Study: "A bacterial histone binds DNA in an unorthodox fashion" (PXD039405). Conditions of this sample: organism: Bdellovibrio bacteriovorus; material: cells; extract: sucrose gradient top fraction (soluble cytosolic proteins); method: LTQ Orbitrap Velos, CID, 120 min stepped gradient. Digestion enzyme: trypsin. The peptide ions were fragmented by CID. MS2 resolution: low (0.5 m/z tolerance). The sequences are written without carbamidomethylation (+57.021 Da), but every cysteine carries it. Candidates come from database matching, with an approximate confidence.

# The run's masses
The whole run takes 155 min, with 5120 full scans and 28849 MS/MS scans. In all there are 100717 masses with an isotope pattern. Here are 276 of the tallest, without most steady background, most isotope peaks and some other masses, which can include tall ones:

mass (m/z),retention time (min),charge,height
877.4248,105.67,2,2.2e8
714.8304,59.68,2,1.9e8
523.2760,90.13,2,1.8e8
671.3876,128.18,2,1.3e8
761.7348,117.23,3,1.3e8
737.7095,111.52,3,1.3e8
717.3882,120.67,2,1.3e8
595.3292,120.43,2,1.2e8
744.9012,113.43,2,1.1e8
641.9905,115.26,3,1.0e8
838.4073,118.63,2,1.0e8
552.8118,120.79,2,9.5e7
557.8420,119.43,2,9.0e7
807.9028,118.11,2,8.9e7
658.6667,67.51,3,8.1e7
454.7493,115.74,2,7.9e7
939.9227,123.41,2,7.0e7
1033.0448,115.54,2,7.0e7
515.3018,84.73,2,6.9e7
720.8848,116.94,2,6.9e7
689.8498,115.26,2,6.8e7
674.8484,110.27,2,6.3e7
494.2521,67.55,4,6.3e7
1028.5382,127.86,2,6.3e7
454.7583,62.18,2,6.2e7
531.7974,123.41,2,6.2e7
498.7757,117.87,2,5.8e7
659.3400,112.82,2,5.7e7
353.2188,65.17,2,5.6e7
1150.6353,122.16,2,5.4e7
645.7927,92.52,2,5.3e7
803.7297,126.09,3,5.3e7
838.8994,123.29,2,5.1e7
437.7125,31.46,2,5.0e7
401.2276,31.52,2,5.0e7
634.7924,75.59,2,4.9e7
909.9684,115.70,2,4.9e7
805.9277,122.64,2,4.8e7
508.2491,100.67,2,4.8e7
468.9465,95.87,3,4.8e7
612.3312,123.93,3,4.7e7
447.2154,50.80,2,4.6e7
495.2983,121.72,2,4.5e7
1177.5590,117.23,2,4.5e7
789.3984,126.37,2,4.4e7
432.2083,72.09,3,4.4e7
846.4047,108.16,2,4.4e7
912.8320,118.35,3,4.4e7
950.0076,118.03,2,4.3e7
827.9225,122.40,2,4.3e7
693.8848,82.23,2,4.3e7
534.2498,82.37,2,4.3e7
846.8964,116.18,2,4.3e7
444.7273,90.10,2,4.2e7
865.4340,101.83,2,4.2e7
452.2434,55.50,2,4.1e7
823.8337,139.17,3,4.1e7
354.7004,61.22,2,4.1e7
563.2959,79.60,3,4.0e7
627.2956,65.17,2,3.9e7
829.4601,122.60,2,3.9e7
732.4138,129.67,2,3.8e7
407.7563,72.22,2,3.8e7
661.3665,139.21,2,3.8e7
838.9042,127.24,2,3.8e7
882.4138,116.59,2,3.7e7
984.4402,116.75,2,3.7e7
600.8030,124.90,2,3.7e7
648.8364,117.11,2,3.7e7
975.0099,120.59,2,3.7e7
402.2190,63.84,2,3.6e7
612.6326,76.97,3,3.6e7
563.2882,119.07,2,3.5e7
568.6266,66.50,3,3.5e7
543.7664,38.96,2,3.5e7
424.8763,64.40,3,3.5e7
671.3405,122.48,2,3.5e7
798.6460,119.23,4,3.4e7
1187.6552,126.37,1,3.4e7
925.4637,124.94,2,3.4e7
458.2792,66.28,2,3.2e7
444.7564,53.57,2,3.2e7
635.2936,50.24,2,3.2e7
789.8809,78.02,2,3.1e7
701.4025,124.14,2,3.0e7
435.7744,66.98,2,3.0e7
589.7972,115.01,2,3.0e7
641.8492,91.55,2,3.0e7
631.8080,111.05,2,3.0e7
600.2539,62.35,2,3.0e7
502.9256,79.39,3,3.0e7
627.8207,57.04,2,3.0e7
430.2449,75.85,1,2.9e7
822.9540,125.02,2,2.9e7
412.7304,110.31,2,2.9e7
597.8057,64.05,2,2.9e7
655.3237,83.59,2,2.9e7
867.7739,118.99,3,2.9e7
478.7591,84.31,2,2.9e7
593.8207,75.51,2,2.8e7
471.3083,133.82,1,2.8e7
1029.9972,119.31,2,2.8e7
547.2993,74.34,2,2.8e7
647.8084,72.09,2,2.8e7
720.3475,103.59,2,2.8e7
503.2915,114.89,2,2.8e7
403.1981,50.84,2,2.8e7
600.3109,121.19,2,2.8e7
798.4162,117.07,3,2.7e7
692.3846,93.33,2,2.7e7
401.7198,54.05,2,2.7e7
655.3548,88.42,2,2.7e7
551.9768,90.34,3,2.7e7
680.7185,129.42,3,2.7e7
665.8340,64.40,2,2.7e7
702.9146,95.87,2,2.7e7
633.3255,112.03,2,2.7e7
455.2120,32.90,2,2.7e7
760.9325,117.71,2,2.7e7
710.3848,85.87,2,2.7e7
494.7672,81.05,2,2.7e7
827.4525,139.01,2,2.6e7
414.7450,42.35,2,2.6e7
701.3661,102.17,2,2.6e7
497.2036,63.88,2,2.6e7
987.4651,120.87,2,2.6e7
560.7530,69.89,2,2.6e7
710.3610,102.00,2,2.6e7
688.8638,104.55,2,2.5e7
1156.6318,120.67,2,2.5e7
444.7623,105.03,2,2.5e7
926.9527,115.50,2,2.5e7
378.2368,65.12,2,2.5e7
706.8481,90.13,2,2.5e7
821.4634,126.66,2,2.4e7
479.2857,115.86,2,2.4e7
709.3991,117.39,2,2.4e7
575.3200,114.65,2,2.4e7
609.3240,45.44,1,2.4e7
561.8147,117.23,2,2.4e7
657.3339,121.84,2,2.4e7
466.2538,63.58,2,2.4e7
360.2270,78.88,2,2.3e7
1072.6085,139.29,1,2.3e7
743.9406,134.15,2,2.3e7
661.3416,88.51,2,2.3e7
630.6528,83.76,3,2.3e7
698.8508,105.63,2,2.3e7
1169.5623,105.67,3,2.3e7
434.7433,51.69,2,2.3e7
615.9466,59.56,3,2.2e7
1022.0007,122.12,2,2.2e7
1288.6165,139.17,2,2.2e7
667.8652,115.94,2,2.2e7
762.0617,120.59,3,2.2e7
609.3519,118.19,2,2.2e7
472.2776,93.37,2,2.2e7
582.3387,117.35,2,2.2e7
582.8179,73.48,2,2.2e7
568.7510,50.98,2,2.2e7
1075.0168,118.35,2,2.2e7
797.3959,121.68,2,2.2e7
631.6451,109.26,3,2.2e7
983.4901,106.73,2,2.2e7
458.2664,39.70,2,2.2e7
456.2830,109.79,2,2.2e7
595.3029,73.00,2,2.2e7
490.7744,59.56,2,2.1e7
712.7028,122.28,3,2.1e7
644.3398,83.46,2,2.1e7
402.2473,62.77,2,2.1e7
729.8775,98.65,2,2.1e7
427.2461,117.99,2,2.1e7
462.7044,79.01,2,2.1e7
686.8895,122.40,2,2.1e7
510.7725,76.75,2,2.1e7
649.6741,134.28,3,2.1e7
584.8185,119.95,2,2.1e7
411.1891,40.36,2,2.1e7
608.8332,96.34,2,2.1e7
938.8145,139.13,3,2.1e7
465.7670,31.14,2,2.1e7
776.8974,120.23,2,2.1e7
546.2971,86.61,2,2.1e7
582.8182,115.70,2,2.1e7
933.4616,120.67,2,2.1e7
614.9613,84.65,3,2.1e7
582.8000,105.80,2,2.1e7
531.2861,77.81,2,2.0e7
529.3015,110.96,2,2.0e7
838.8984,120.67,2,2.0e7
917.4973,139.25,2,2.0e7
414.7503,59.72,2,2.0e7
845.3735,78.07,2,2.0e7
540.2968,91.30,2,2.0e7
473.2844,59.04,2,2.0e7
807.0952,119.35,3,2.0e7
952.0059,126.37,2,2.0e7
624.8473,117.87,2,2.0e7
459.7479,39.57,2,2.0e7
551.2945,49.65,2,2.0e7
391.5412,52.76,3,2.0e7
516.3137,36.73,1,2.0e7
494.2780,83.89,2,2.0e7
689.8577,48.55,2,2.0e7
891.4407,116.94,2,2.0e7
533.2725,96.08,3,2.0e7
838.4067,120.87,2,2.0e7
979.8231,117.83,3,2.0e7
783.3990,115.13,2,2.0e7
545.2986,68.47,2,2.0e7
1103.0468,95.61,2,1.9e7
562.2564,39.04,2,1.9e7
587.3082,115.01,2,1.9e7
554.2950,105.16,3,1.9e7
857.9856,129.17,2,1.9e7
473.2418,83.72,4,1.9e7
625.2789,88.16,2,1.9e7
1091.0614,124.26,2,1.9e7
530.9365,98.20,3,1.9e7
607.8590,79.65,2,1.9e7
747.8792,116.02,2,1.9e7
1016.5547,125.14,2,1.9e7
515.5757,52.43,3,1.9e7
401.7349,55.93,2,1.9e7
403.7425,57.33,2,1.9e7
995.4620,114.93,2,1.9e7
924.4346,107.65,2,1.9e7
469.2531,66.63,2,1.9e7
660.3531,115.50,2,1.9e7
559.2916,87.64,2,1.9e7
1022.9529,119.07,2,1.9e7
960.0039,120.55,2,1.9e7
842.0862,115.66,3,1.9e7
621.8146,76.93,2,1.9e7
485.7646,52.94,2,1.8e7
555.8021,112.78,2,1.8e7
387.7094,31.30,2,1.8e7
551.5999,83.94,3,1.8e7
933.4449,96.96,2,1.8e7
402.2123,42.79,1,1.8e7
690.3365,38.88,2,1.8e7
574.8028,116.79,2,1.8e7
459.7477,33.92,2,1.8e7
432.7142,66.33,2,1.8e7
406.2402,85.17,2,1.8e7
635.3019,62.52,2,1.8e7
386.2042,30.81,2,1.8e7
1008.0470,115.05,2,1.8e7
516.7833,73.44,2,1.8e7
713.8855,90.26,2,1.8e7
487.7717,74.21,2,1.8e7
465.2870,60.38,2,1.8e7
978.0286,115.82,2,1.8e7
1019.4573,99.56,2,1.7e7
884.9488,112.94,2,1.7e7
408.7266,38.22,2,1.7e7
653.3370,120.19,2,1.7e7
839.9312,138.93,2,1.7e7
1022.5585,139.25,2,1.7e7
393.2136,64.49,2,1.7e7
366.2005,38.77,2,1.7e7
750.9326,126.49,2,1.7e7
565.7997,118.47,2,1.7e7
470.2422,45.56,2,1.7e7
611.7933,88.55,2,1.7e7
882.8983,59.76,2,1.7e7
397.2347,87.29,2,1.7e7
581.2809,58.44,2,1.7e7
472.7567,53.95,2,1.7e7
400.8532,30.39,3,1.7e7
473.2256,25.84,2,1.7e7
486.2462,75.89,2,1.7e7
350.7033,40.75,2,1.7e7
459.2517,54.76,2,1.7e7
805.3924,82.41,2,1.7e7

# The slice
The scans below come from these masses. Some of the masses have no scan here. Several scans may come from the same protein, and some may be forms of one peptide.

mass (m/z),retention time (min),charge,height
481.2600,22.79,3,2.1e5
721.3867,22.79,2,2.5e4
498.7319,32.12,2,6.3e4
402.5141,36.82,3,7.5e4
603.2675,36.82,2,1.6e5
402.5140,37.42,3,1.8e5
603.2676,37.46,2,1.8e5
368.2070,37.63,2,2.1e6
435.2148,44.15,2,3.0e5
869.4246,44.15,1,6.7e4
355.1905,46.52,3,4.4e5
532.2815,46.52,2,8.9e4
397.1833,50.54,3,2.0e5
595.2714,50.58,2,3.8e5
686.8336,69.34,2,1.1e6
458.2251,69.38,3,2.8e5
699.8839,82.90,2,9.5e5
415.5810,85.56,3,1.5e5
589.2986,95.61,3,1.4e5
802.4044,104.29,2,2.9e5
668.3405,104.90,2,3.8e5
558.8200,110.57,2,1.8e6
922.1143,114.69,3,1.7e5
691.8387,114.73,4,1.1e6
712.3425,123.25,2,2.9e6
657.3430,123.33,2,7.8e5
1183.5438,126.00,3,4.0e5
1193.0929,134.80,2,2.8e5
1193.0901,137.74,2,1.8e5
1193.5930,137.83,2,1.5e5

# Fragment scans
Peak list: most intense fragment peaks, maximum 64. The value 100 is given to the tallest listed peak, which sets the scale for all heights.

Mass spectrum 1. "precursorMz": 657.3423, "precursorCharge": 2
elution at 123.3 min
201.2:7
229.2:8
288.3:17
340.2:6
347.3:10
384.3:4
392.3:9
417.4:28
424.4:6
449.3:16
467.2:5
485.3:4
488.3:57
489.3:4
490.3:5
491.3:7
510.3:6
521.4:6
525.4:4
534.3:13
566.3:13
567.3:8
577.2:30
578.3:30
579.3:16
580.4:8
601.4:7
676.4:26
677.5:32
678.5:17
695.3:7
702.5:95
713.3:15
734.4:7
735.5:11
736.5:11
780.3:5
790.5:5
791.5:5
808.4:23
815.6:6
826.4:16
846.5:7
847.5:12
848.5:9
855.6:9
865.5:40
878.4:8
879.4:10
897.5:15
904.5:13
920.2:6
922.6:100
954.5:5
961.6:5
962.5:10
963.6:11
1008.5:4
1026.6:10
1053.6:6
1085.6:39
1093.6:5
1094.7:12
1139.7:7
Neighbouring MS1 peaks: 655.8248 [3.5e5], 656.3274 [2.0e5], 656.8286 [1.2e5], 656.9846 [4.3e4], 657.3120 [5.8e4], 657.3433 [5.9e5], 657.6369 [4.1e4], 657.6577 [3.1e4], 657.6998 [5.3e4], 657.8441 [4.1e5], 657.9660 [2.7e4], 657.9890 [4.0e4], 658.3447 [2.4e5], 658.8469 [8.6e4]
Putative peptide: DLYGYTLAELR
P(correct): 99%
From: histidine kinase (Bd1657, Q6MMH4)
Peak labels:
  201.2 a2
  229.2 b2
  288.3 y2
  392.3 b3
  417.4 y3
  449.3 b4
  488.3 y4
  489.3 y4 iso1
  534.3 y9-H2O²⁺
  601.4 y5
  695.3 b6-H2O
  702.5 y6
  713.3 b6
  808.4 b7-H2O
  826.4 b7
  847.5 y7-H2O
  865.5 y7
  879.4 b8-H2O
  897.5 b8
  904.5 y8-H2O
  922.6 y8
  1008.5 b9-H2O
  1026.6 b9
  1085.6 y9
  1139.7 b10

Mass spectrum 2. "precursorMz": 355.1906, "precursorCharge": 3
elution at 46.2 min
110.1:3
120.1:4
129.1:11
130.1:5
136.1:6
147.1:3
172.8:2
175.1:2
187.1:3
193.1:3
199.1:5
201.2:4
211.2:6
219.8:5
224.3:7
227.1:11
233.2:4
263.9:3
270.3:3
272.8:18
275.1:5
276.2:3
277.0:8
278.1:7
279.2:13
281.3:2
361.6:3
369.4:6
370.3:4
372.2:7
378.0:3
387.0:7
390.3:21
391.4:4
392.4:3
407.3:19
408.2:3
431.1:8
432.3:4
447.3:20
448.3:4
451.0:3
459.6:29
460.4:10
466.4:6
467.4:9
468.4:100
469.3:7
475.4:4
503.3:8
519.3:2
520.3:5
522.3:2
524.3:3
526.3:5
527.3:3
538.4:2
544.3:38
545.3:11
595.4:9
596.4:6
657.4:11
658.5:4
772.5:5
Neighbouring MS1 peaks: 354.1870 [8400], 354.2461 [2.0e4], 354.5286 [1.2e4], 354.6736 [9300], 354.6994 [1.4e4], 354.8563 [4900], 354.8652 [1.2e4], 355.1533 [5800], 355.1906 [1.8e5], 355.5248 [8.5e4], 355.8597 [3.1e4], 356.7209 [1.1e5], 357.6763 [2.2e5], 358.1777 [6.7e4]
Putative peptide: KYDLPHYK
P(correct): 99%
From: DNA topoisomerase (ATP-hydrolyzing) (top6A, Q6MJB7)
Peak labels:
  110.1 imm. H
  129.1 y1-H2O
  136.1 imm. Y
  147.1 y1
  272.8 y4²⁺
  390.3 b3-NH3
  391.4 b3-NH3 iso1
  407.3 b3
  408.2 b3 iso1
  447.3 y3
  448.3 y3 iso1
  459.6 b7²⁺ or y7-H2O²⁺
  468.4 y7²⁺
  503.3 b4-NH3
  520.3 b4
  544.3 y4
  545.3 y4 iso1
  657.4 y5
  658.5 y5 iso1
  772.5 y6

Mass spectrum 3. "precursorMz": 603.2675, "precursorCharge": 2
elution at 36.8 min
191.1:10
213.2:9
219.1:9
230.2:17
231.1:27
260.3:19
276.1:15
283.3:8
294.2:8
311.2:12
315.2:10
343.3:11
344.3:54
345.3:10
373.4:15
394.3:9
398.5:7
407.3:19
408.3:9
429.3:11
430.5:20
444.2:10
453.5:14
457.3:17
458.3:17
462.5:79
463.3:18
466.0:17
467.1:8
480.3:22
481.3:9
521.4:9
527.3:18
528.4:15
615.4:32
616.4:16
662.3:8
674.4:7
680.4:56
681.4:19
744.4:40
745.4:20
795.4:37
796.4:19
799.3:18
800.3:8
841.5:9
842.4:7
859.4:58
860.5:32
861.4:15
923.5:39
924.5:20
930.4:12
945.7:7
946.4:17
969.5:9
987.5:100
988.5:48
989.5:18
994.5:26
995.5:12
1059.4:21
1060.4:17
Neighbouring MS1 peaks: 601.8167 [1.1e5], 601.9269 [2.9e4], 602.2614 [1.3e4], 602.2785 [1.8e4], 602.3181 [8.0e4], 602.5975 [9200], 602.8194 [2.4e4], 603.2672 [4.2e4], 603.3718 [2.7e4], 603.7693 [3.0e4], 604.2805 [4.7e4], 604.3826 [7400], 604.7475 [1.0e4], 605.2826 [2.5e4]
Putative peptide: SMGADEAHM[+15.9949]IK
P(correct): 99%
From: Alanine--tRNA ligase (alaS, P61698)
Peak labels:
  191.1 a2
  219.1 b2
  260.3 y2
  276.1 b3
  407.3 y3
  430.5 y7²⁺
  444.2 b5-H2O
  466.0 y8²⁺
  527.3 y4-NH3
  615.4 y5
  616.4 y5 iso1
  662.3 b7
  744.4 y6
  745.4 y6 iso1
  799.3 b8
  800.3 b8 iso1
  841.5 y7-H2O
  859.4 y7
  860.5 y7 iso1
  930.4 y8
  946.4 b9
  969.5 y9-H2O
  987.5 y9
  988.5 y9 iso1
  1059.4 b10
  1060.4 b10 iso1

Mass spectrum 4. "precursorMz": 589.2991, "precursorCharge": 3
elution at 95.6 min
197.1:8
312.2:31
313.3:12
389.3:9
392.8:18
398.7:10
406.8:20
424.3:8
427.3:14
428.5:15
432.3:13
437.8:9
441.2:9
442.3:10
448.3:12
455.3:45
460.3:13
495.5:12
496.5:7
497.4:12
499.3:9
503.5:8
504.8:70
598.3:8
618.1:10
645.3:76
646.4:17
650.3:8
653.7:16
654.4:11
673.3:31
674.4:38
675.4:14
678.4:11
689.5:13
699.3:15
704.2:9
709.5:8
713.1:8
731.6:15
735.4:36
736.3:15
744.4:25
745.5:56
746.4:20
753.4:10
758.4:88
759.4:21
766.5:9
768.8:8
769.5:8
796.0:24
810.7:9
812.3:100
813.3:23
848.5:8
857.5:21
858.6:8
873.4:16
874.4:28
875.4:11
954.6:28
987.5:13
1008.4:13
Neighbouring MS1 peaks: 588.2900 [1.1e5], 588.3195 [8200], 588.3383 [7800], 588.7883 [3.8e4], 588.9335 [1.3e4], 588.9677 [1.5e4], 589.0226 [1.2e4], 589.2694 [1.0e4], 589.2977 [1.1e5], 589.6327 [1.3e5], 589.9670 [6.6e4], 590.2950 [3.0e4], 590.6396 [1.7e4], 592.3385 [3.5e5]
Putative peptide: SM[+15.9949]HPDDIPVLNAAIEK
P(correct): 99%
From: histidine kinase (Bd1657, Q6MMH4)
Peak labels:
  389.3 y3
  406.8 b7²⁺
  441.2 a4
  442.3 y4-H2O
  455.3 b8²⁺
  460.3 y4
  504.8 b9²⁺
  645.3 y6
  646.4 y6 iso1
  689.5 b13²⁺
  699.3 b6
  758.4 y7
  759.4 y7 iso1
  766.5 y14²⁺
  810.7 b15²⁺
  812.3 b7
  813.3 b7 iso1
  857.5 y8
  858.6 y8 iso1
  954.6 y9
  1008.4 b9

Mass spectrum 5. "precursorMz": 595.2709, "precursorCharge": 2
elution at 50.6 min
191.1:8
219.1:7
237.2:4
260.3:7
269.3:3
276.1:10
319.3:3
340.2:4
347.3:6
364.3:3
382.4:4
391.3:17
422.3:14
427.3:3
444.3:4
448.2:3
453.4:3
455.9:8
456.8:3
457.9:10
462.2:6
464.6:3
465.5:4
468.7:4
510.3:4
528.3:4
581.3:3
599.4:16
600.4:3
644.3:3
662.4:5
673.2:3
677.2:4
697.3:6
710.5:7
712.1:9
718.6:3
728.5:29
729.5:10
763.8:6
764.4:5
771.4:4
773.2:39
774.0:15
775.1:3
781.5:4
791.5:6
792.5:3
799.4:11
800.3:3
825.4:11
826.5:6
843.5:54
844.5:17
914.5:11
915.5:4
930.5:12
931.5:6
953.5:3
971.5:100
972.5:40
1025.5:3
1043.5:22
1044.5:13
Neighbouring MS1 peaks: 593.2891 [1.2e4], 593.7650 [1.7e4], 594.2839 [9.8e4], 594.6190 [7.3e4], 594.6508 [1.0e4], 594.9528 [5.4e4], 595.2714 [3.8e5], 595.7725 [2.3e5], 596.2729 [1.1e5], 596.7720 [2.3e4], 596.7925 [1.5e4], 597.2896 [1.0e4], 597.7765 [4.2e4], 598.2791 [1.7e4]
Against scan 3, the neutral mass is about 15.99 Da lighter. Shared peaks include that scan's b2, b3, b7, b8 and y2. Moved by the same mass: scan 3's b9 to 930.5, b10 to 1043.5, y3 to 391.3, y5 to 599.4, y6 to 728.5.
Putative peptide: SMGADEAHMIK
P(correct): 99%
From: Alanine--tRNA ligase (alaS, P61698)
Peak labels:
  191.1 a2
  219.1 b2
  260.3 y2
  276.1 b3
  347.3 b4
  391.3 y3
  422.3 y7²⁺
  457.9 y8²⁺
  462.2 b5
  510.3 y4-H2O
  528.3 y4
  599.4 y5
  600.4 y5 iso1
  644.3 b7-H2O
  662.4 b7
  710.5 y6-H2O
  728.5 y6
  729.5 y6 iso1
  799.4 b8
  800.3 b8 iso1
  825.4 y7-H2O
  843.5 y7
  844.5 y7 iso1
  914.5 y8
  915.5 y8 iso1
  930.5 b9
  931.5 b9 iso1
  953.5 y9-H2O
  971.5 y9
  972.5 y9 iso1
  1025.5 b10-H2O
  1043.5 b10
  1044.5 b10 iso1

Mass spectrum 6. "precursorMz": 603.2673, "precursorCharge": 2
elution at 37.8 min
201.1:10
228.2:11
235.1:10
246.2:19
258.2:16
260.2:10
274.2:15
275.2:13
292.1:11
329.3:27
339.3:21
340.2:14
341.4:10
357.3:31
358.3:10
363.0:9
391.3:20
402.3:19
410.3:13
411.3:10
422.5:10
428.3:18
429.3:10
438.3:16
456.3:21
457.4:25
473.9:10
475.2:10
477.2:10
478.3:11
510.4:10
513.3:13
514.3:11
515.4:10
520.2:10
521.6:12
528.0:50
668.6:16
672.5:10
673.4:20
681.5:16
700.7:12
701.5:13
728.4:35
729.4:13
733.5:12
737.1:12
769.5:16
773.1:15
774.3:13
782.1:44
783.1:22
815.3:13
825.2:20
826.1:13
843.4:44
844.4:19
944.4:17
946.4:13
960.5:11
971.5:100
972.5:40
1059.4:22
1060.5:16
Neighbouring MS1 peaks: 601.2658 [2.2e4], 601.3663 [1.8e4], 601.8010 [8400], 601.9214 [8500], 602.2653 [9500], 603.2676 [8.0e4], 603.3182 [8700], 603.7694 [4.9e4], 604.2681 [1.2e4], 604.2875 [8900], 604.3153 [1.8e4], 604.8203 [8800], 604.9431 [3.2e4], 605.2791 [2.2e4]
The same precursor as scan 3. A modification may sit on another residue here, which would move the fragments between the two sites. Recurring here: scan 3's b9, b10 and y2.
Putative peptide: SM[+15.9949]GADEAHMIK
P(correct): 99%
From: Alanine--tRNA ligase (alaS, P61698)
Peak labels:
  235.1 b2
  260.2 y2
  292.1 b3
  391.3 y3
  728.4 y6
  729.4 y6 iso1
  815.3 b8
  843.4 y7
  844.4 y7 iso1
  946.4 b9
  971.5 y9
  972.5 y9 iso1
  1059.4 b10
  1060.5 b10 iso1

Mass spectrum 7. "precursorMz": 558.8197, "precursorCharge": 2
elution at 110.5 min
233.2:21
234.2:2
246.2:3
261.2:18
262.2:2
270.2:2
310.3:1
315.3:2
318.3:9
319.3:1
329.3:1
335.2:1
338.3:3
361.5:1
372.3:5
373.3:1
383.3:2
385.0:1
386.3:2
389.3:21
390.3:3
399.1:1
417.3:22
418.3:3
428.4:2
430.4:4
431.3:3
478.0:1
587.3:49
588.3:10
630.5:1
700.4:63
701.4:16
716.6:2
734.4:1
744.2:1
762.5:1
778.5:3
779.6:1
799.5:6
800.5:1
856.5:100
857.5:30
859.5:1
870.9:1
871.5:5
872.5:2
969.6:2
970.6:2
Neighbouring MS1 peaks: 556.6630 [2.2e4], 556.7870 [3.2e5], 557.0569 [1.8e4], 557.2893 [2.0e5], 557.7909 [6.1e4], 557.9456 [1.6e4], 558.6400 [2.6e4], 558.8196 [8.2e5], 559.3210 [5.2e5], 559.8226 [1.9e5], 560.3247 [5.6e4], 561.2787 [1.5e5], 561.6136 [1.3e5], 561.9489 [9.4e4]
Putative peptide: FLGVLPEDVK
P(correct): 99%
From: DNA topoisomerase (ATP-hydrolyzing) (top6A, Q6MJB7)
Peak labels:
  233.2 a2
  246.2 y2
  261.2 b2
  318.3 b3
  389.3 a4
  417.3 b4
  418.3 b4 iso1
  587.3 y5
  588.3 y5 iso1
  700.4 y6
  701.4 y6 iso1
  799.5 y7
  800.5 y7 iso1
  856.5 y8
  857.5 y8 iso1
  871.5 b8
  872.5 b8 iso1
  969.6 y9
  970.6 b9

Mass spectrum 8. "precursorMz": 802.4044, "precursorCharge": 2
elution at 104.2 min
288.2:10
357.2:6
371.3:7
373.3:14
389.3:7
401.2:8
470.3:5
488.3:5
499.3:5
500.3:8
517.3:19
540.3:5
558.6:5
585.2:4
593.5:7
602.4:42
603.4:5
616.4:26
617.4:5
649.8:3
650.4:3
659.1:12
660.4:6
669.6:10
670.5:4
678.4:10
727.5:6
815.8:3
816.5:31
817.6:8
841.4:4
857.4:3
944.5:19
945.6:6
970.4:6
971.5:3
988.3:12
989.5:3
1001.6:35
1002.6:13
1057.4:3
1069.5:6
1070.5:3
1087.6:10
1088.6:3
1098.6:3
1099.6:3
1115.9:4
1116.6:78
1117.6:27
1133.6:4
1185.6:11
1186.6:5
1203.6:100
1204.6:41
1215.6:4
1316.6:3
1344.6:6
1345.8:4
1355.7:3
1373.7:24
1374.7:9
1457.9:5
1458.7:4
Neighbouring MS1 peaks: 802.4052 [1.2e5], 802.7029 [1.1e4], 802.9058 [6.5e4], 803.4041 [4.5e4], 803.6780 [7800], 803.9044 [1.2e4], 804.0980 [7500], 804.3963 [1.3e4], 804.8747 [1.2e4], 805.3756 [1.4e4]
Putative peptide: VMGLSN[+0.9840]GQAEVQELK
P(correct): 99%
From: Alanine--tRNA ligase (alaS, P61698)
Peak labels:
  288.2 b3
  371.3 y3-H2O
  373.3 a4
  389.3 y3
  401.2 b4
  470.3 b5-H2O
  488.3 b5
  499.3 y4-H2O
  500.3 y4-NH3
  517.3 y4
  585.2 b6-H2O
  602.4 y11²⁺
  616.4 y5
  617.4 y5 iso1
  659.1 y12²⁺
  660.4 b7
  678.4 y13-H2O²⁺
  727.5 y6-H2O
  816.5 y7
  817.6 y7 iso1
  841.4 b9-H2O
  944.5 y8
  945.6 y8 iso1
  970.4 b10-H2O
  988.3 b10
  989.5 b10 iso1
  1001.6 y9
  1002.6 y9 iso1
  1069.5 b11-H2O
  1087.6 b11
  1088.6 b11 iso1
  1098.6 y10-H2O
  1099.6 y10-NH3
  1116.6 y10
  1117.6 y10 iso1
  1185.6 y11-H2O
  1203.6 y11
  1204.6 y11 iso1
  1215.6 b12
  1344.6 b13
  1345.8 b13 iso1
  1355.7 y13-H2O
  1373.7 y13
  1374.7 y13 iso1
  1457.9 b14
  1458.7 b14 iso1

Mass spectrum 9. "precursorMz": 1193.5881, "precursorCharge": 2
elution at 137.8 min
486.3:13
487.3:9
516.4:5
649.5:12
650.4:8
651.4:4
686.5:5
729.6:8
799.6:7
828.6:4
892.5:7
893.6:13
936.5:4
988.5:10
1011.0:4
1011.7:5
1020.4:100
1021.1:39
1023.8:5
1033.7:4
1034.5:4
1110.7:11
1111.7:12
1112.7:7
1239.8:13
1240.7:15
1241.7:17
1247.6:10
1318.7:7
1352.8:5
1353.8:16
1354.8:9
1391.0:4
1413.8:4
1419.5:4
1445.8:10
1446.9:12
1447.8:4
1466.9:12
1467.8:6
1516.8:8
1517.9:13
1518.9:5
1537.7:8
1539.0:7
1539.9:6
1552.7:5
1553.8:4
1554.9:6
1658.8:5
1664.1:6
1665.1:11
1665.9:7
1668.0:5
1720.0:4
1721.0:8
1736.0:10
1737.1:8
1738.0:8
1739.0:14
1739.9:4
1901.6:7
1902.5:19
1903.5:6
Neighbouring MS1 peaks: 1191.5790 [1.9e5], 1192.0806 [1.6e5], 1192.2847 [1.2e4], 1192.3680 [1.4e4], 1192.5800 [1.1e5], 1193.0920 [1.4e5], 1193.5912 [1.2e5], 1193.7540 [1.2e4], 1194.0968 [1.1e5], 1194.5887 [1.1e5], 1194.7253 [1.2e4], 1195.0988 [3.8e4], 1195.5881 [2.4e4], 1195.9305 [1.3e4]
Putative peptide: SFLPGM[+15.9949]AEALIESMGSVYPELK as its M+1 isotope
P(correct): 75%
From: Alanine--tRNA ligase (alaS, P61698), if the peptide is right
Peak labels:
  486.3 y4
  649.5 b6 or y5
  1023.8 y9
  1033.7 b10
  1110.7 y10
  1239.8 y11
  1352.8 y12

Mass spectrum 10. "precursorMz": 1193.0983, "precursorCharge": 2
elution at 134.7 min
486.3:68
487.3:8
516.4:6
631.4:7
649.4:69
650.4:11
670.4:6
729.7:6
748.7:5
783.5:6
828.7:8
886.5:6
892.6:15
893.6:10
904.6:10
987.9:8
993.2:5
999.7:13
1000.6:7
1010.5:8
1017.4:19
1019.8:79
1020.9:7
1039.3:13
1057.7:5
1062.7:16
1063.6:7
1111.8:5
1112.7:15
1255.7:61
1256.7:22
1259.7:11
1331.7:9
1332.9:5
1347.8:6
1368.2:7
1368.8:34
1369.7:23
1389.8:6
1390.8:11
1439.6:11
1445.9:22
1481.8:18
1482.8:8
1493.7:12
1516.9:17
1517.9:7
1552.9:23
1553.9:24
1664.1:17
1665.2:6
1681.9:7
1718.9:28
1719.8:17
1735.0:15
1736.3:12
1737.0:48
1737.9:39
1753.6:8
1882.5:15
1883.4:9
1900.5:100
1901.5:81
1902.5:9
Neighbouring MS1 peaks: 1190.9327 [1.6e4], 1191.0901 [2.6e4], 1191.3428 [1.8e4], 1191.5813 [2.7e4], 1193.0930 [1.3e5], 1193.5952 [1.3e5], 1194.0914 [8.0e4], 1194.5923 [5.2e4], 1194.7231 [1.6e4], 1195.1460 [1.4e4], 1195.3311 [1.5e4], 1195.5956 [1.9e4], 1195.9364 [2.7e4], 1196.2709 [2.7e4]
Putative peptide: SFLPGMAEALIESM[+15.9949]GSVYPELK
P(correct): 99%
From: Alanine--tRNA ligase (alaS, P61698)
Peak labels:
  486.3 y4
  487.3 y4 iso1
  631.4 y5-H2O
  649.4 y5
  650.4 y5 iso1
  748.7 y6
  886.5 b9-H2O
  892.6 y8
  893.6 y8 iso1
  904.6 b9
  999.7 b10-H2O
  1000.6 b10-H2O iso1
  1017.4 b10
  1019.8 y19²⁺
  1112.7 b11-H2O
  1255.7 y11
  1256.7 y11 iso1
  1259.7 b12
  1368.8 y12
  1369.7 y12 iso1
  1481.8 y13
  1482.8 y13 iso1
  1493.7 b14
  1552.9 y14
  1553.9 y14 iso1
  1681.9 y15
  1718.9 b17-H2O
  1719.8 b17-H2O iso1
  1735.0 y16-H2O
  1737.0 b17
  1737.9 b17 iso1

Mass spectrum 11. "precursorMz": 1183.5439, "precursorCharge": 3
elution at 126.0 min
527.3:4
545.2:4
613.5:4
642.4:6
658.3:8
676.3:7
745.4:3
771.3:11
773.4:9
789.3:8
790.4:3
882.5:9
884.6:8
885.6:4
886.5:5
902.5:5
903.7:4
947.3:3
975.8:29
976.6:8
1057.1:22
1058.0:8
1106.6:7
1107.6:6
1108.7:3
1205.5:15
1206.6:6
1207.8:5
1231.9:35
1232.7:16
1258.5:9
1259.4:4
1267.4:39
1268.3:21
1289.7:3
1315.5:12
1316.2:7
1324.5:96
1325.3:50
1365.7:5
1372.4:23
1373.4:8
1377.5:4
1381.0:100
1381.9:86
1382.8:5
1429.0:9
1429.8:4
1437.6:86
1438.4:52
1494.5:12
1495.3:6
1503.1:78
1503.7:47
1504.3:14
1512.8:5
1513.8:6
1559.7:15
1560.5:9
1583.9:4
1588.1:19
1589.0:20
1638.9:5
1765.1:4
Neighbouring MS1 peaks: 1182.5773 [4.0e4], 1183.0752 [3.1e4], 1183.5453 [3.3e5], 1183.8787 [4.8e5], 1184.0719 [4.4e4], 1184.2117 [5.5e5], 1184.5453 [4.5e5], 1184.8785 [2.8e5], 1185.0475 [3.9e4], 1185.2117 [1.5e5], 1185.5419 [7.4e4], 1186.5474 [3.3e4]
Putative peptide: TGDTGLMILNATTFYGEGGGQSGDVGYIMHDTNR
P(correct): 99%
From: Alanine--tRNA ligase (alaS, P61698)
Peak labels:
  527.3 b6-H2O
  545.2 b6
  642.4 y5
  658.3 b7-H2O
  676.3 b7
  771.3 b8-H2O
  773.4 y6
  789.3 b8
  790.4 b8 iso1
  882.5 y17²⁺
  886.5 y7
  902.5 b9
  975.8 y19²⁺
  1057.1 y20²⁺
  1106.6 y9
  1107.6 y9 iso1
  1205.5 y10
  1206.6 y10 iso1
  1231.9 y23²⁺
  1258.5 y24-NH3²⁺ or y24-H2O²⁺
  1267.4 y24²⁺
  1289.7 b13
  1315.5 y25-NH3²⁺ or y25-H2O²⁺
  1324.5 y25²⁺
  1377.5 y12
  1381.0 y26²⁺
  1437.6 y27²⁺
  1503.1 y28²⁺
  1513.8 b30-H2O²⁺
  1559.7 y29²⁺
  1588.1 y30²⁺

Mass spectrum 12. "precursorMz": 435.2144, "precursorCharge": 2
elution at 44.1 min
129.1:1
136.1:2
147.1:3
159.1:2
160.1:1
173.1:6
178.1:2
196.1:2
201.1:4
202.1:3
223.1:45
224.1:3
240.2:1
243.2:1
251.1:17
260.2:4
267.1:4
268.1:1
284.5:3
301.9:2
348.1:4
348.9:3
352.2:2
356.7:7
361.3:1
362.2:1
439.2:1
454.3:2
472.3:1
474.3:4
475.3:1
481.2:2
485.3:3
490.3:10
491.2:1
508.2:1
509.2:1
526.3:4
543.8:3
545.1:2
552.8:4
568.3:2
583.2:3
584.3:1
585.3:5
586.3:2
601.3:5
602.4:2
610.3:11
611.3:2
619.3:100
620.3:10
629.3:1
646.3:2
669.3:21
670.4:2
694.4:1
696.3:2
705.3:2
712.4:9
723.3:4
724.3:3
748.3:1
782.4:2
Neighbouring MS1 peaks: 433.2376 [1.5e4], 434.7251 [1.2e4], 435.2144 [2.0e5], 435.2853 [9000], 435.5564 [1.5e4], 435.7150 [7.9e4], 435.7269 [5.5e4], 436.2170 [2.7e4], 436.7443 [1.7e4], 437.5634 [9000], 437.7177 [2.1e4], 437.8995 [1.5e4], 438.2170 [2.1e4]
Putative peptide: SYEETLK
P(correct): 99%
From: histidine kinase (Bd1657, Q6MMH4)
Peak labels:
  147.1 y1
  223.1 a2
  251.1 b2
  260.2 y2
  481.2 a4
  490.3 y4
  601.3 y5-H2O
  610.3 b5
  611.3 b5 iso1
  619.3 y5
  620.3 y5 iso1
  705.3 b6-H2O
  723.3 b6
  724.3 b6 iso1
  782.4 y6

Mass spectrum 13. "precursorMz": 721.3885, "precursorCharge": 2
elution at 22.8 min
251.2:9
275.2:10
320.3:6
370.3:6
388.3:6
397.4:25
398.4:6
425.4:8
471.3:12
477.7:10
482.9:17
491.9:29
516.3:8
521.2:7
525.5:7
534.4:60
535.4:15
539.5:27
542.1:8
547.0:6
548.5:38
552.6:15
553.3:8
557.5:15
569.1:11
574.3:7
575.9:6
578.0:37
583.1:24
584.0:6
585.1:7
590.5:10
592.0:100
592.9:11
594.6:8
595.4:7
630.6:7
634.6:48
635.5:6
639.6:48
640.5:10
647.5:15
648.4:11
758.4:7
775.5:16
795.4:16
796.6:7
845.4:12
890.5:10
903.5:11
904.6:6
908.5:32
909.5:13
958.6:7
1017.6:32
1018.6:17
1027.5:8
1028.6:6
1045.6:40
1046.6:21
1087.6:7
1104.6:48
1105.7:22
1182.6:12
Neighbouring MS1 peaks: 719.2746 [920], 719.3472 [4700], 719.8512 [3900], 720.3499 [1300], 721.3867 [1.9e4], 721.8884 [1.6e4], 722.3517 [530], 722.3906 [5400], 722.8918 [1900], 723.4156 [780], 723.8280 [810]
Putative peptide: VTHSNQQIHHIK
P(correct): 99%
From: histidine kinase (Bd1657, Q6MMH4)
Peak labels:
  320.3 b3-H2O
  388.3 y6²⁺
  397.4 y3
  398.4 y3 iso1
  425.4 b4
  521.2 b5-H2O
  534.4 y4
  535.4 y4 iso1
  592.0 b10²⁺
  647.5 y5
  758.4 y6-NH3
  775.5 y6
  795.4 b7
  796.6 b7 iso1
  890.5 b8-H2O
  903.5 y7
  904.6 y7 iso1
  908.5 b8
  909.5 b8 iso1
  1017.6 y8
  1018.6 y8 iso1
  1027.5 b9-H2O
  1045.6 b9
  1046.6 b9 iso1
  1087.6 y9-NH3
  1104.6 y9
  1105.7 y9 iso1
  1182.6 b10

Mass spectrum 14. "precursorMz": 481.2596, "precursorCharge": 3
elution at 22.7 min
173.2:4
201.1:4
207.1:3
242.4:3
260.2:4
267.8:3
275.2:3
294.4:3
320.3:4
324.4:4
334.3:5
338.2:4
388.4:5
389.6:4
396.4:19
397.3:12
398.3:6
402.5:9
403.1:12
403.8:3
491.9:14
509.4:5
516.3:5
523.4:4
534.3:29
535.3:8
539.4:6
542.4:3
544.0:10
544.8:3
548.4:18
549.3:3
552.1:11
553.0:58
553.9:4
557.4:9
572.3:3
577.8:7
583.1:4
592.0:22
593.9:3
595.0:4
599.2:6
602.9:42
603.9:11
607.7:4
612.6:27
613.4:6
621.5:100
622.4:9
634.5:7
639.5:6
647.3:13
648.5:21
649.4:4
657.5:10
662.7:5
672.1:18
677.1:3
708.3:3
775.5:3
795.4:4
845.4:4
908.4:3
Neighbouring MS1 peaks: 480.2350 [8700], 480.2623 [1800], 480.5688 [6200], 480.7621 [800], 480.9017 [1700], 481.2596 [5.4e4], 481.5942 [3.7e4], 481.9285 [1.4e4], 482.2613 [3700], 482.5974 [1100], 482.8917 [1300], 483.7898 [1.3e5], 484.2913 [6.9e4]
The same neutral mass as scan 13, in a different charge state and at about the same time. Shared peaks include scan 13's b7, b8, b10²⁺, y4, y5, y6 and y6²⁺.
Putative peptide: VTHSNQQIHHIK
P(correct): 99%
From: histidine kinase (Bd1657, Q6MMH4)
Peak labels:
  201.1 b2
  260.2 y2
  320.3 b3-H2O
  338.2 b3
  388.4 y6²⁺
  509.4 y8²⁺
  516.3 y4-H2O
  523.4 b9²⁺
  534.3 y4
  535.3 y4 iso1
  544.0 y9-H2O²⁺
  553.0 y9²⁺
  592.0 b10²⁺
  621.5 y10²⁺
  647.3 y5
  648.5 b11²⁺
  672.1 y11²⁺
  775.5 y6
  795.4 b7
  908.4 b8

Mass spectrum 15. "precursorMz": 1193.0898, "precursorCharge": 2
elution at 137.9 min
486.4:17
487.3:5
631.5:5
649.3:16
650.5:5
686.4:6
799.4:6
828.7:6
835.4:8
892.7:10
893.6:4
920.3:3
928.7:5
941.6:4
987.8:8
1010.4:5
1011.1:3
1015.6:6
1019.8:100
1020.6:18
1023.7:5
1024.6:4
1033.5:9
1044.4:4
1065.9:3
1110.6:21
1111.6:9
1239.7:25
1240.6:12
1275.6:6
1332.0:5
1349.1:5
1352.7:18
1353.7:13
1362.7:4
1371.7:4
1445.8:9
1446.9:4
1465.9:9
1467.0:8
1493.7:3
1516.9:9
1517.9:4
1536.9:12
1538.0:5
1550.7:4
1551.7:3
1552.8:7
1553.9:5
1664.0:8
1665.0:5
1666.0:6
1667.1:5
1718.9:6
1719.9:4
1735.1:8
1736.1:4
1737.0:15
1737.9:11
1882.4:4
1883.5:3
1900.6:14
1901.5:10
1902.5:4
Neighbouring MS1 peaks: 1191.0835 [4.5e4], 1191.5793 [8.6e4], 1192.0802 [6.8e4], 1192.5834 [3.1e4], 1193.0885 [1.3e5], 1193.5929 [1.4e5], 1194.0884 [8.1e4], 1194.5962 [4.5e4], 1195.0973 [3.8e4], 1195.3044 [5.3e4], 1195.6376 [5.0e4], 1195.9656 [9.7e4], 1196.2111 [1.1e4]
Same precursor as scan 10, but 3 min later. A modification may sit on another residue here, which would move the fragments between the two sites. Recurring here: scan 10's b14, y4, y8 and y19²⁺.
Putative peptide: SFLPGM[+15.9949]AEALIESMGSVYPELK
P(correct): 99%
From: Alanine--tRNA ligase (alaS, P61698)
Peak labels:
  486.4 y4
  487.3 y4 iso1
  649.3 b6 or y5
  835.4 y7
  892.7 y8
  893.6 y8 iso1
  1015.6 b10-H2O
  1019.8 y19²⁺
  1023.7 y9
  1024.6 y9 iso1
  1033.5 b10
  1110.6 y10
  1111.6 y10 iso1
  1239.7 y11
  1240.6 y11 iso1
  1275.6 b12
  1352.7 y12
  1353.7 y12 iso1
  1362.7 b13
  1465.9 y13
  1467.0 y13 iso1
  1493.7 b14
  1536.9 y14
  1538.0 y14 iso1
  1550.7 b15
  1551.7 b15 iso1
  1666.0 y15
  1667.1 y15 iso1
  1737.0 y16 or b17

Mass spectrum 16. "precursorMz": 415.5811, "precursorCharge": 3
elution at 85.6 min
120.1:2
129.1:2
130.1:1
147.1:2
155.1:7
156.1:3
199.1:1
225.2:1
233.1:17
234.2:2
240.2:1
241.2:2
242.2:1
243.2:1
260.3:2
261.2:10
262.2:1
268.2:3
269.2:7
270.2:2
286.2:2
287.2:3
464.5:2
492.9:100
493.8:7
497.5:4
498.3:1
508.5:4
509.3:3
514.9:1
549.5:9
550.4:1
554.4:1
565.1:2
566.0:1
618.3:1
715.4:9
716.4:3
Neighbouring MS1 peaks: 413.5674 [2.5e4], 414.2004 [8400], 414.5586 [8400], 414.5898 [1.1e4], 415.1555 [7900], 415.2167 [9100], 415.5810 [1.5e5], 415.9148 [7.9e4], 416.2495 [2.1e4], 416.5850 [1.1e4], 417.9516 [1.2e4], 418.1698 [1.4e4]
Putative peptide: FLGVLPEDVKK
P(correct): 80%
From: DNA topoisomerase (ATP-hydrolyzing) (top6A, Q6MJB7), if the peptide is right
Peak labels:
  129.1 y1-H2O
  233.1 a2
  261.2 b2
  492.9 y9²⁺
  549.5 y10²⁺
  715.4 y6
  716.4 y6 iso1

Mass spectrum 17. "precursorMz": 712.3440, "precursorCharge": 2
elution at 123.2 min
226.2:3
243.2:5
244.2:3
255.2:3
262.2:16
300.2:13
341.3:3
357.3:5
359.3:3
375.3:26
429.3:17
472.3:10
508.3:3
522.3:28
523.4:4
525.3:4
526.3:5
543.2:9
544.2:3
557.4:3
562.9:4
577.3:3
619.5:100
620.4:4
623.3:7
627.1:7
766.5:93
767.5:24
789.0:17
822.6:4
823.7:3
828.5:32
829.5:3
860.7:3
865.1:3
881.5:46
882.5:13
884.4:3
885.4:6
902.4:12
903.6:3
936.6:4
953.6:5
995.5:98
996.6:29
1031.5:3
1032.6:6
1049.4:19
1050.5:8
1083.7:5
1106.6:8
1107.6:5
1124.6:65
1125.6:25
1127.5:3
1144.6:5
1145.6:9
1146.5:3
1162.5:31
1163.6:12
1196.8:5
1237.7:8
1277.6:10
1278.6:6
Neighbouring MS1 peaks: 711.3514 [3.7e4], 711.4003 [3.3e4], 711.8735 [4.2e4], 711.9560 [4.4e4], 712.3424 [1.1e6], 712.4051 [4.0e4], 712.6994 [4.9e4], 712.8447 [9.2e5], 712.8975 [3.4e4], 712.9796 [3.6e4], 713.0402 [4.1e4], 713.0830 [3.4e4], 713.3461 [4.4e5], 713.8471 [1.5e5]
Putative peptide: DALENDPFFLDK
P(correct): 99%
From: DNA topoisomerase (ATP-hydrolyzing) (top6A, Q6MJB7)
Peak labels:
  262.2 y2
  300.2 b3
  357.3 y3-H2O
  375.3 y3
  429.3 b4
  522.3 y4
  523.4 y4 iso1
  525.3 b5-H2O
  526.3 b5-NH3
  543.2 b5
  544.2 b5 iso1
  562.9 y9²⁺
  619.5 y10²⁺
  766.5 y6
  767.5 y6 iso1
  881.5 y7
  882.5 y7 iso1
  884.4 b8-H2O
  885.4 b8-NH3
  902.4 b8
  995.5 y8
  996.6 y8 iso1
  1031.5 b9-H2O
  1032.6 b9-NH3
  1049.4 b9
  1050.5 b9 iso1
  1106.6 y9-H2O
  1124.6 y9
  1125.6 y9 iso1
  1144.6 b10-H2O
  1145.6 b10-NH3
  1146.5 b10-NH3 iso1
  1162.5 b10
  1163.6 b10 iso1
  1237.7 y10
  1277.6 b11
  1278.6 b11 iso1

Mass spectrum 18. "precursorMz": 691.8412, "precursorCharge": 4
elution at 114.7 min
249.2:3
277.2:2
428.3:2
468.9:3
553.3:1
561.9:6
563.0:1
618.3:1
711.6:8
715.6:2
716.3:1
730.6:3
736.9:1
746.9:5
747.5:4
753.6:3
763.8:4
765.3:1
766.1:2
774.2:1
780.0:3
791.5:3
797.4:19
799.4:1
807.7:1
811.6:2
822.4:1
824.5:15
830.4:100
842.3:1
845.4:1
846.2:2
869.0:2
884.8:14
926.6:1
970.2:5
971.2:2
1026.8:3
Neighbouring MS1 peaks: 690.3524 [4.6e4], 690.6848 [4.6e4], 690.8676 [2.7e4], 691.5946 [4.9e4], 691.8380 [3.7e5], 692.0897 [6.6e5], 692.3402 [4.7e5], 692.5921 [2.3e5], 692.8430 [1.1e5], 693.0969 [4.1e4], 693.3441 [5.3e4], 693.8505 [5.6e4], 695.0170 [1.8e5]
Putative peptide: LYVTVHISDDEAADIWHNQEGVPR
P(correct): 99%
From: Alanine--tRNA ligase (alaS, P61698)
Peak labels:
  249.2 a2
  277.2 b2
  428.3 y4
  561.9 y9²⁺
  711.6 y12²⁺
  730.6 y19³⁺
  746.9 y13²⁺
  780.0 b20³⁺
  797.4 y21³⁺
  824.5 y22-NH3³⁺ or y22-H2O³⁺
  830.4 y22³⁺
  884.8 y23³⁺
  970.2 y17²⁺
  1026.8 y18²⁺

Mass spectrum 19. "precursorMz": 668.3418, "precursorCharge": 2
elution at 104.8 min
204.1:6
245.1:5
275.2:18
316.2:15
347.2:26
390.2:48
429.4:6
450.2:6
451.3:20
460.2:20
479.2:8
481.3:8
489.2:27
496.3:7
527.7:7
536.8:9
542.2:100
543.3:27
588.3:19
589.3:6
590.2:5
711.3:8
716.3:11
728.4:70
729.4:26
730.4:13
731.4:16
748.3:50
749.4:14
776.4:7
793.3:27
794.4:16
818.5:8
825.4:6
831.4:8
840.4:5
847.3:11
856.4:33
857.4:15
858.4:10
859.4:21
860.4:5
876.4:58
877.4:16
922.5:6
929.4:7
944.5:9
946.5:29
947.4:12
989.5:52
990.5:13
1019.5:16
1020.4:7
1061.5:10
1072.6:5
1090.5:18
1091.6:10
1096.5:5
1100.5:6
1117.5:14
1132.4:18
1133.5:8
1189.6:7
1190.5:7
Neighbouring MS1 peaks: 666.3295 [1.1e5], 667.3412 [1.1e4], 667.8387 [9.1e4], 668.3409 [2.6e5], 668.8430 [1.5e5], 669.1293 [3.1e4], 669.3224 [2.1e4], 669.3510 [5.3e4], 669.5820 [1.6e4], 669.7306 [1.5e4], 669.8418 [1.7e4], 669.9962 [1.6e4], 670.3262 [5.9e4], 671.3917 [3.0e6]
Putative peptide: AFQLQQMVDAGK
P(correct): 99%
From: histidine kinase (Bd1657, Q6MMH4)
Peak labels:
  204.1 y2
  275.2 y3
  347.2 b3
  390.2 y4
  460.2 b4
  489.2 y5
  588.3 b5
  589.3 b5 iso1
  716.3 b6
  731.4 y7-NH3
  748.3 y7
  749.4 y7 iso1
  847.3 b7
  859.4 y8-NH3
  860.4 y8-NH3 iso1
  876.4 y8
  877.4 y8 iso1
  929.4 b8-NH3
  946.5 b8
  947.4 b8 iso1
  989.5 y9
  990.5 y9 iso1
  1061.5 b9
  1100.5 y10-NH3
  1117.5 y10
  1132.4 b10
  1133.5 b10 iso1
  1189.6 b11

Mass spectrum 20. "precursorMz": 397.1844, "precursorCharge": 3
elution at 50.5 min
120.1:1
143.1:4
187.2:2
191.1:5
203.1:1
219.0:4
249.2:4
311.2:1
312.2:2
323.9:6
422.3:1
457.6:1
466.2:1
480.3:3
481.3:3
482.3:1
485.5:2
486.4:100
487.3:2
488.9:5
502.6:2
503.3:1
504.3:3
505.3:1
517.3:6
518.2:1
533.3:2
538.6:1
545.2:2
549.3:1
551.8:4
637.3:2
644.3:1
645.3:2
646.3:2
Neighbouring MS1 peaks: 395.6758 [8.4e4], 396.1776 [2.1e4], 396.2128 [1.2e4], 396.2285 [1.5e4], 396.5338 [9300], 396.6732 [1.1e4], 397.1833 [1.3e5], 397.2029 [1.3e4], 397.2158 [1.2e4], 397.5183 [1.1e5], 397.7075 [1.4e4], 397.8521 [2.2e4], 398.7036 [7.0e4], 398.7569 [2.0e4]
Putative peptide: SMGADEAHMIK
P(correct): 90%
From: Alanine--tRNA ligase (alaS, P61698)
Peak labels:
  191.1 a2
  219.0 b2
  486.4 y9²⁺
  551.8 y10²⁺

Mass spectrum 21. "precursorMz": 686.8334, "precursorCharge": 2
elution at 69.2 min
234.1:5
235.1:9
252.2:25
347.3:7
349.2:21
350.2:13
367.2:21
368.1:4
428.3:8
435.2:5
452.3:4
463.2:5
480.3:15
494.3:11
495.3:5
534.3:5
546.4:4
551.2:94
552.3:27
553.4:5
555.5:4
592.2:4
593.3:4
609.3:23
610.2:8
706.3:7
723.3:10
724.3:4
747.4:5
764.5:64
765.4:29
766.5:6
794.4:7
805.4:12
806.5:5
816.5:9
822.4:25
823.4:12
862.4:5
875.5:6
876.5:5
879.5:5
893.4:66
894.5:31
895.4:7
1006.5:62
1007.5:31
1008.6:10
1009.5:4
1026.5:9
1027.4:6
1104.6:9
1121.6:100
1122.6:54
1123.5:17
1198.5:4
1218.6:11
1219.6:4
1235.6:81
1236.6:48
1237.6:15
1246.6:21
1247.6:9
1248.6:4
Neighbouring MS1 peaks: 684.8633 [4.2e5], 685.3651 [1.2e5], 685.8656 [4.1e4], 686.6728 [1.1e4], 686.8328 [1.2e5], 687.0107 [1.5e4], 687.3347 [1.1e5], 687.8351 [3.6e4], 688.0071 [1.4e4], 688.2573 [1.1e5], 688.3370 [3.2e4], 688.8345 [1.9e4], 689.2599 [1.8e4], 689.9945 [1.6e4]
Putative peptide: HNDLENVGFTAR
P(correct): 99%
From: Alanine--tRNA ligase (alaS, P61698)
Peak labels:
  234.1 b2-H2O
  235.1 b2-NH3
  252.2 b2
  347.3 y3
  349.2 b3-H2O
  367.2 b3
  368.1 b3 iso1
  452.3 a4
  463.2 b4-NH3
  480.3 b4
  494.3 y4
  495.3 y4 iso1
  534.3 y5-NH3
  551.2 y5
  552.3 y5 iso1
  592.2 b5-NH3
  609.3 b5
  610.2 b5 iso1
  706.3 b6-NH3
  723.3 b6
  724.3 b6 iso1
  747.4 y7-NH3
  764.5 y7
  765.4 y7 iso1
  794.4 a7
  805.4 b7-NH3
  806.5 b7-NH3 iso1
  822.4 b7
  823.4 b7 iso1
  862.4 b8-NH3
  875.5 y8-H2O
  879.5 b8
  893.4 y8
  894.5 y8 iso1
  1006.5 y9
  1007.5 y9 iso1
  1026.5 b9
  1027.4 b9 iso1
  1104.6 y10-NH3
  1121.6 y10
  1122.6 y10 iso1
  1198.5 b11
  1218.6 y11-NH3
  1219.6 y11-NH3 iso1
  1235.6 y11
  1236.6 y11 iso1

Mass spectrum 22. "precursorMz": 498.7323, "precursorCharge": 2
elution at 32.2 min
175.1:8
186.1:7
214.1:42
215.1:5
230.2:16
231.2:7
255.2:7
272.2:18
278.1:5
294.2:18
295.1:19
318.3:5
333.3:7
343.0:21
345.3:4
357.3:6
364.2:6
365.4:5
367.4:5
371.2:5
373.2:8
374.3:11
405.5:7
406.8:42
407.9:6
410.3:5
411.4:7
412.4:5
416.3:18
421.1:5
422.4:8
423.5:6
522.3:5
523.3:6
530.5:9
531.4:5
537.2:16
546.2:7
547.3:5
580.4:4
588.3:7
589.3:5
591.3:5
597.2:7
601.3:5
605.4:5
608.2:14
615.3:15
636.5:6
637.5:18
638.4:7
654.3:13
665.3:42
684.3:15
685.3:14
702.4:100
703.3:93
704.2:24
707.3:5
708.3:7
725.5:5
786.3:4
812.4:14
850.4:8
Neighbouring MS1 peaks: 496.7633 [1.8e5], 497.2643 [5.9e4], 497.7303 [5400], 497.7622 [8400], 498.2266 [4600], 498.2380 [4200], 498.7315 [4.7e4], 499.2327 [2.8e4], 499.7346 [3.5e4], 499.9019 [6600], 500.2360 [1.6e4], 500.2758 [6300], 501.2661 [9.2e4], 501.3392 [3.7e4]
Putative peptide: FM[+15.9949]SNTGAPR
P(correct): 99%
From: histidine kinase (Bd1657, Q6MMH4)
Peak labels:
  175.1 y1
  255.2 y2-NH3
  272.2 y2
  295.1 b2
  364.2 b3-H2O
  416.3 y8-H2O²⁺
  597.2 b5
  615.3 y6
  654.3 b6
  684.3 y7-H2O
  702.4 y7
  707.3 b7-H2O
  708.3 b7-NH3

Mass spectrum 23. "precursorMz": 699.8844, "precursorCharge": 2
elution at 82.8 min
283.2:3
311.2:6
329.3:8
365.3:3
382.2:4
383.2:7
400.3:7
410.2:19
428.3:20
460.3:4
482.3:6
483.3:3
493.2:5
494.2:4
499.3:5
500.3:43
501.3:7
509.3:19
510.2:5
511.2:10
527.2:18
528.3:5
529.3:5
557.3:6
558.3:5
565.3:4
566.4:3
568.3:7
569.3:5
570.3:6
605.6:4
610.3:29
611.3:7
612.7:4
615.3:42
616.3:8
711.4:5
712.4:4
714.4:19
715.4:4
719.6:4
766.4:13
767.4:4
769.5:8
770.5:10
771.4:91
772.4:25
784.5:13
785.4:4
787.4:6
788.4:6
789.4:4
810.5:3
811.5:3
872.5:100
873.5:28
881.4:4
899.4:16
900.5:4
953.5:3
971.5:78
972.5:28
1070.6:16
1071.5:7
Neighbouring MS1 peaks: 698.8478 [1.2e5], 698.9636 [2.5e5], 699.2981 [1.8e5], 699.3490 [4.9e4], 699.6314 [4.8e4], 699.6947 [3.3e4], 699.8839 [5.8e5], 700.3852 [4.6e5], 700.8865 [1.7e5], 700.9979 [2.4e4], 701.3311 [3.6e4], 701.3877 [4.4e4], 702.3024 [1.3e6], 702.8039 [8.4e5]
Putative peptide: VGTAVVTGVDPVER
P(correct): 99%
From: Alanine--tRNA ligase (alaS, P61698)
Peak labels:
  311.2 b4-H2O
  329.3 b4
  400.3 a5
  410.2 b5-H2O
  428.3 b5
  482.3 y4-H2O
  499.3 a6
  500.3 y4
  501.3 y4 iso1
  509.3 b6-H2O
  510.2 b6-H2O iso1
  527.2 b6
  528.3 b6 iso1
  610.3 b7-H2O
  611.3 b7-H2O iso1
  615.3 y5
  616.3 y5 iso1
  714.4 y6
  715.4 y6 iso1
  766.4 b9-H2O
  767.4 b9-H2O iso1
  771.4 y7
  772.4 y7 iso1
  784.5 b9
  785.4 b9 iso1
  872.5 y8
  873.5 y8 iso1
  899.4 b10
  900.5 b10 iso1
  953.5 y9-H2O
  971.5 y9
  972.5 y9 iso1
  1070.6 y10
  1071.5 y10 iso1

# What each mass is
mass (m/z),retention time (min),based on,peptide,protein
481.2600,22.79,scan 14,VTHSNQQIHHIK,histidine kinase (Q6MMH4)
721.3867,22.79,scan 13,VTHSNQQIHHIK,histidine kinase (Q6MMH4)
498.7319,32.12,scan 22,FM[+15.9949]SNTGAPR,histidine kinase (Q6MMH4)
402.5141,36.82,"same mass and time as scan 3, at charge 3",SMGADEAHM[+15.9949]IK,alaS
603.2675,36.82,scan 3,SMGADEAHM[+15.9949]IK,alaS
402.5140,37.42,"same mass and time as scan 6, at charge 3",SM[+15.9949]GADEAHMIK,alaS
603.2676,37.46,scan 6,SM[+15.9949]GADEAHMIK,alaS
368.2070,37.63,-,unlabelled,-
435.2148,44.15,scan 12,SYEETLK,histidine kinase (Q6MMH4)
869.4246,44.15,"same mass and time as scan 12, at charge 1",SYEETLK,histidine kinase (Q6MMH4)
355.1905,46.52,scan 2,KYDLPHYK,top6A
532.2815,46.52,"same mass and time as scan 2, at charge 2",KYDLPHYK,top6A
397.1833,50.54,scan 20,SMGADEAHMIK,alaS
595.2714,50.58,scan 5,SMGADEAHMIK,alaS
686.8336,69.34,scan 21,HNDLENVGFTAR,alaS
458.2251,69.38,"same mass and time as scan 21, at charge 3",HNDLENVGFTAR,alaS
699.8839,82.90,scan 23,VGTAVVTGVDPVER,alaS
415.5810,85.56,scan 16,FLGVLPEDVKK (uncertain),"top6A, if the peptide is right"
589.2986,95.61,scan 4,SM[+15.9949]HPDDIPVLNAAIEK,histidine kinase (Q6MMH4)
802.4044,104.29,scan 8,VMGLSN[+0.9840]GQAEVQELK,alaS
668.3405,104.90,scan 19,AFQLQQMVDAGK,histidine kinase (Q6MMH4)
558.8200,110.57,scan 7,FLGVLPEDVK,top6A
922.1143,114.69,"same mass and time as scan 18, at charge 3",LYVTVHISDDEAADIWHNQEGVPR,alaS
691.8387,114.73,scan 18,LYVTVHISDDEAADIWHNQEGVPR,alaS
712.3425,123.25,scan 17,DALENDPFFLDK,top6A
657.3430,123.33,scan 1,DLYGYTLAELR,histidine kinase (Q6MMH4)
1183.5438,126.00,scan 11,TGDTGLMILNATTFYGEGGGQSGDVGYIMHDTNR,alaS
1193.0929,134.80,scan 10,SFLPGMAEALIESM[+15.9949]GSVYPELK,alaS
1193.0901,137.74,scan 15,SFLPGM[+15.9949]AEALIESMGSVYPELK,alaS
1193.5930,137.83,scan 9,SFLPGM[+15.9949]AEALIESMGSVYPELK as its M+1 isotope (uncertain),"alaS, if the peptide is right"

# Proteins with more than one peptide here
- Scans 1, 4, 12, 13, 14, 19 and 22: 6 peptides of histidine kinase (Bd1657, Q6MMH4). These scans cover residues 43-53, 63-78, 134-140, 223-234, 239-247 and 303-314 of its 509 residues.
- Scans 2, 7 and 17: 3 peptides of DNA topoisomerase (ATP-hydrolyzing) (top6A, Q6MJB7). These scans cover residues 293-310 and 327-338 of its 387 residues. Scan 16 may belong here too.
- Scans 3, 5, 6, 8, 10, 11, 15, 18, 20, 21 and 23: 7 peptides of Alanine--tRNA ligase (alaS, P61698). These scans cover residues 73-84, 124-147, 333-354, 451-461, 487-535 and 561-574 of its 907 residues. Scan 9 may belong here too.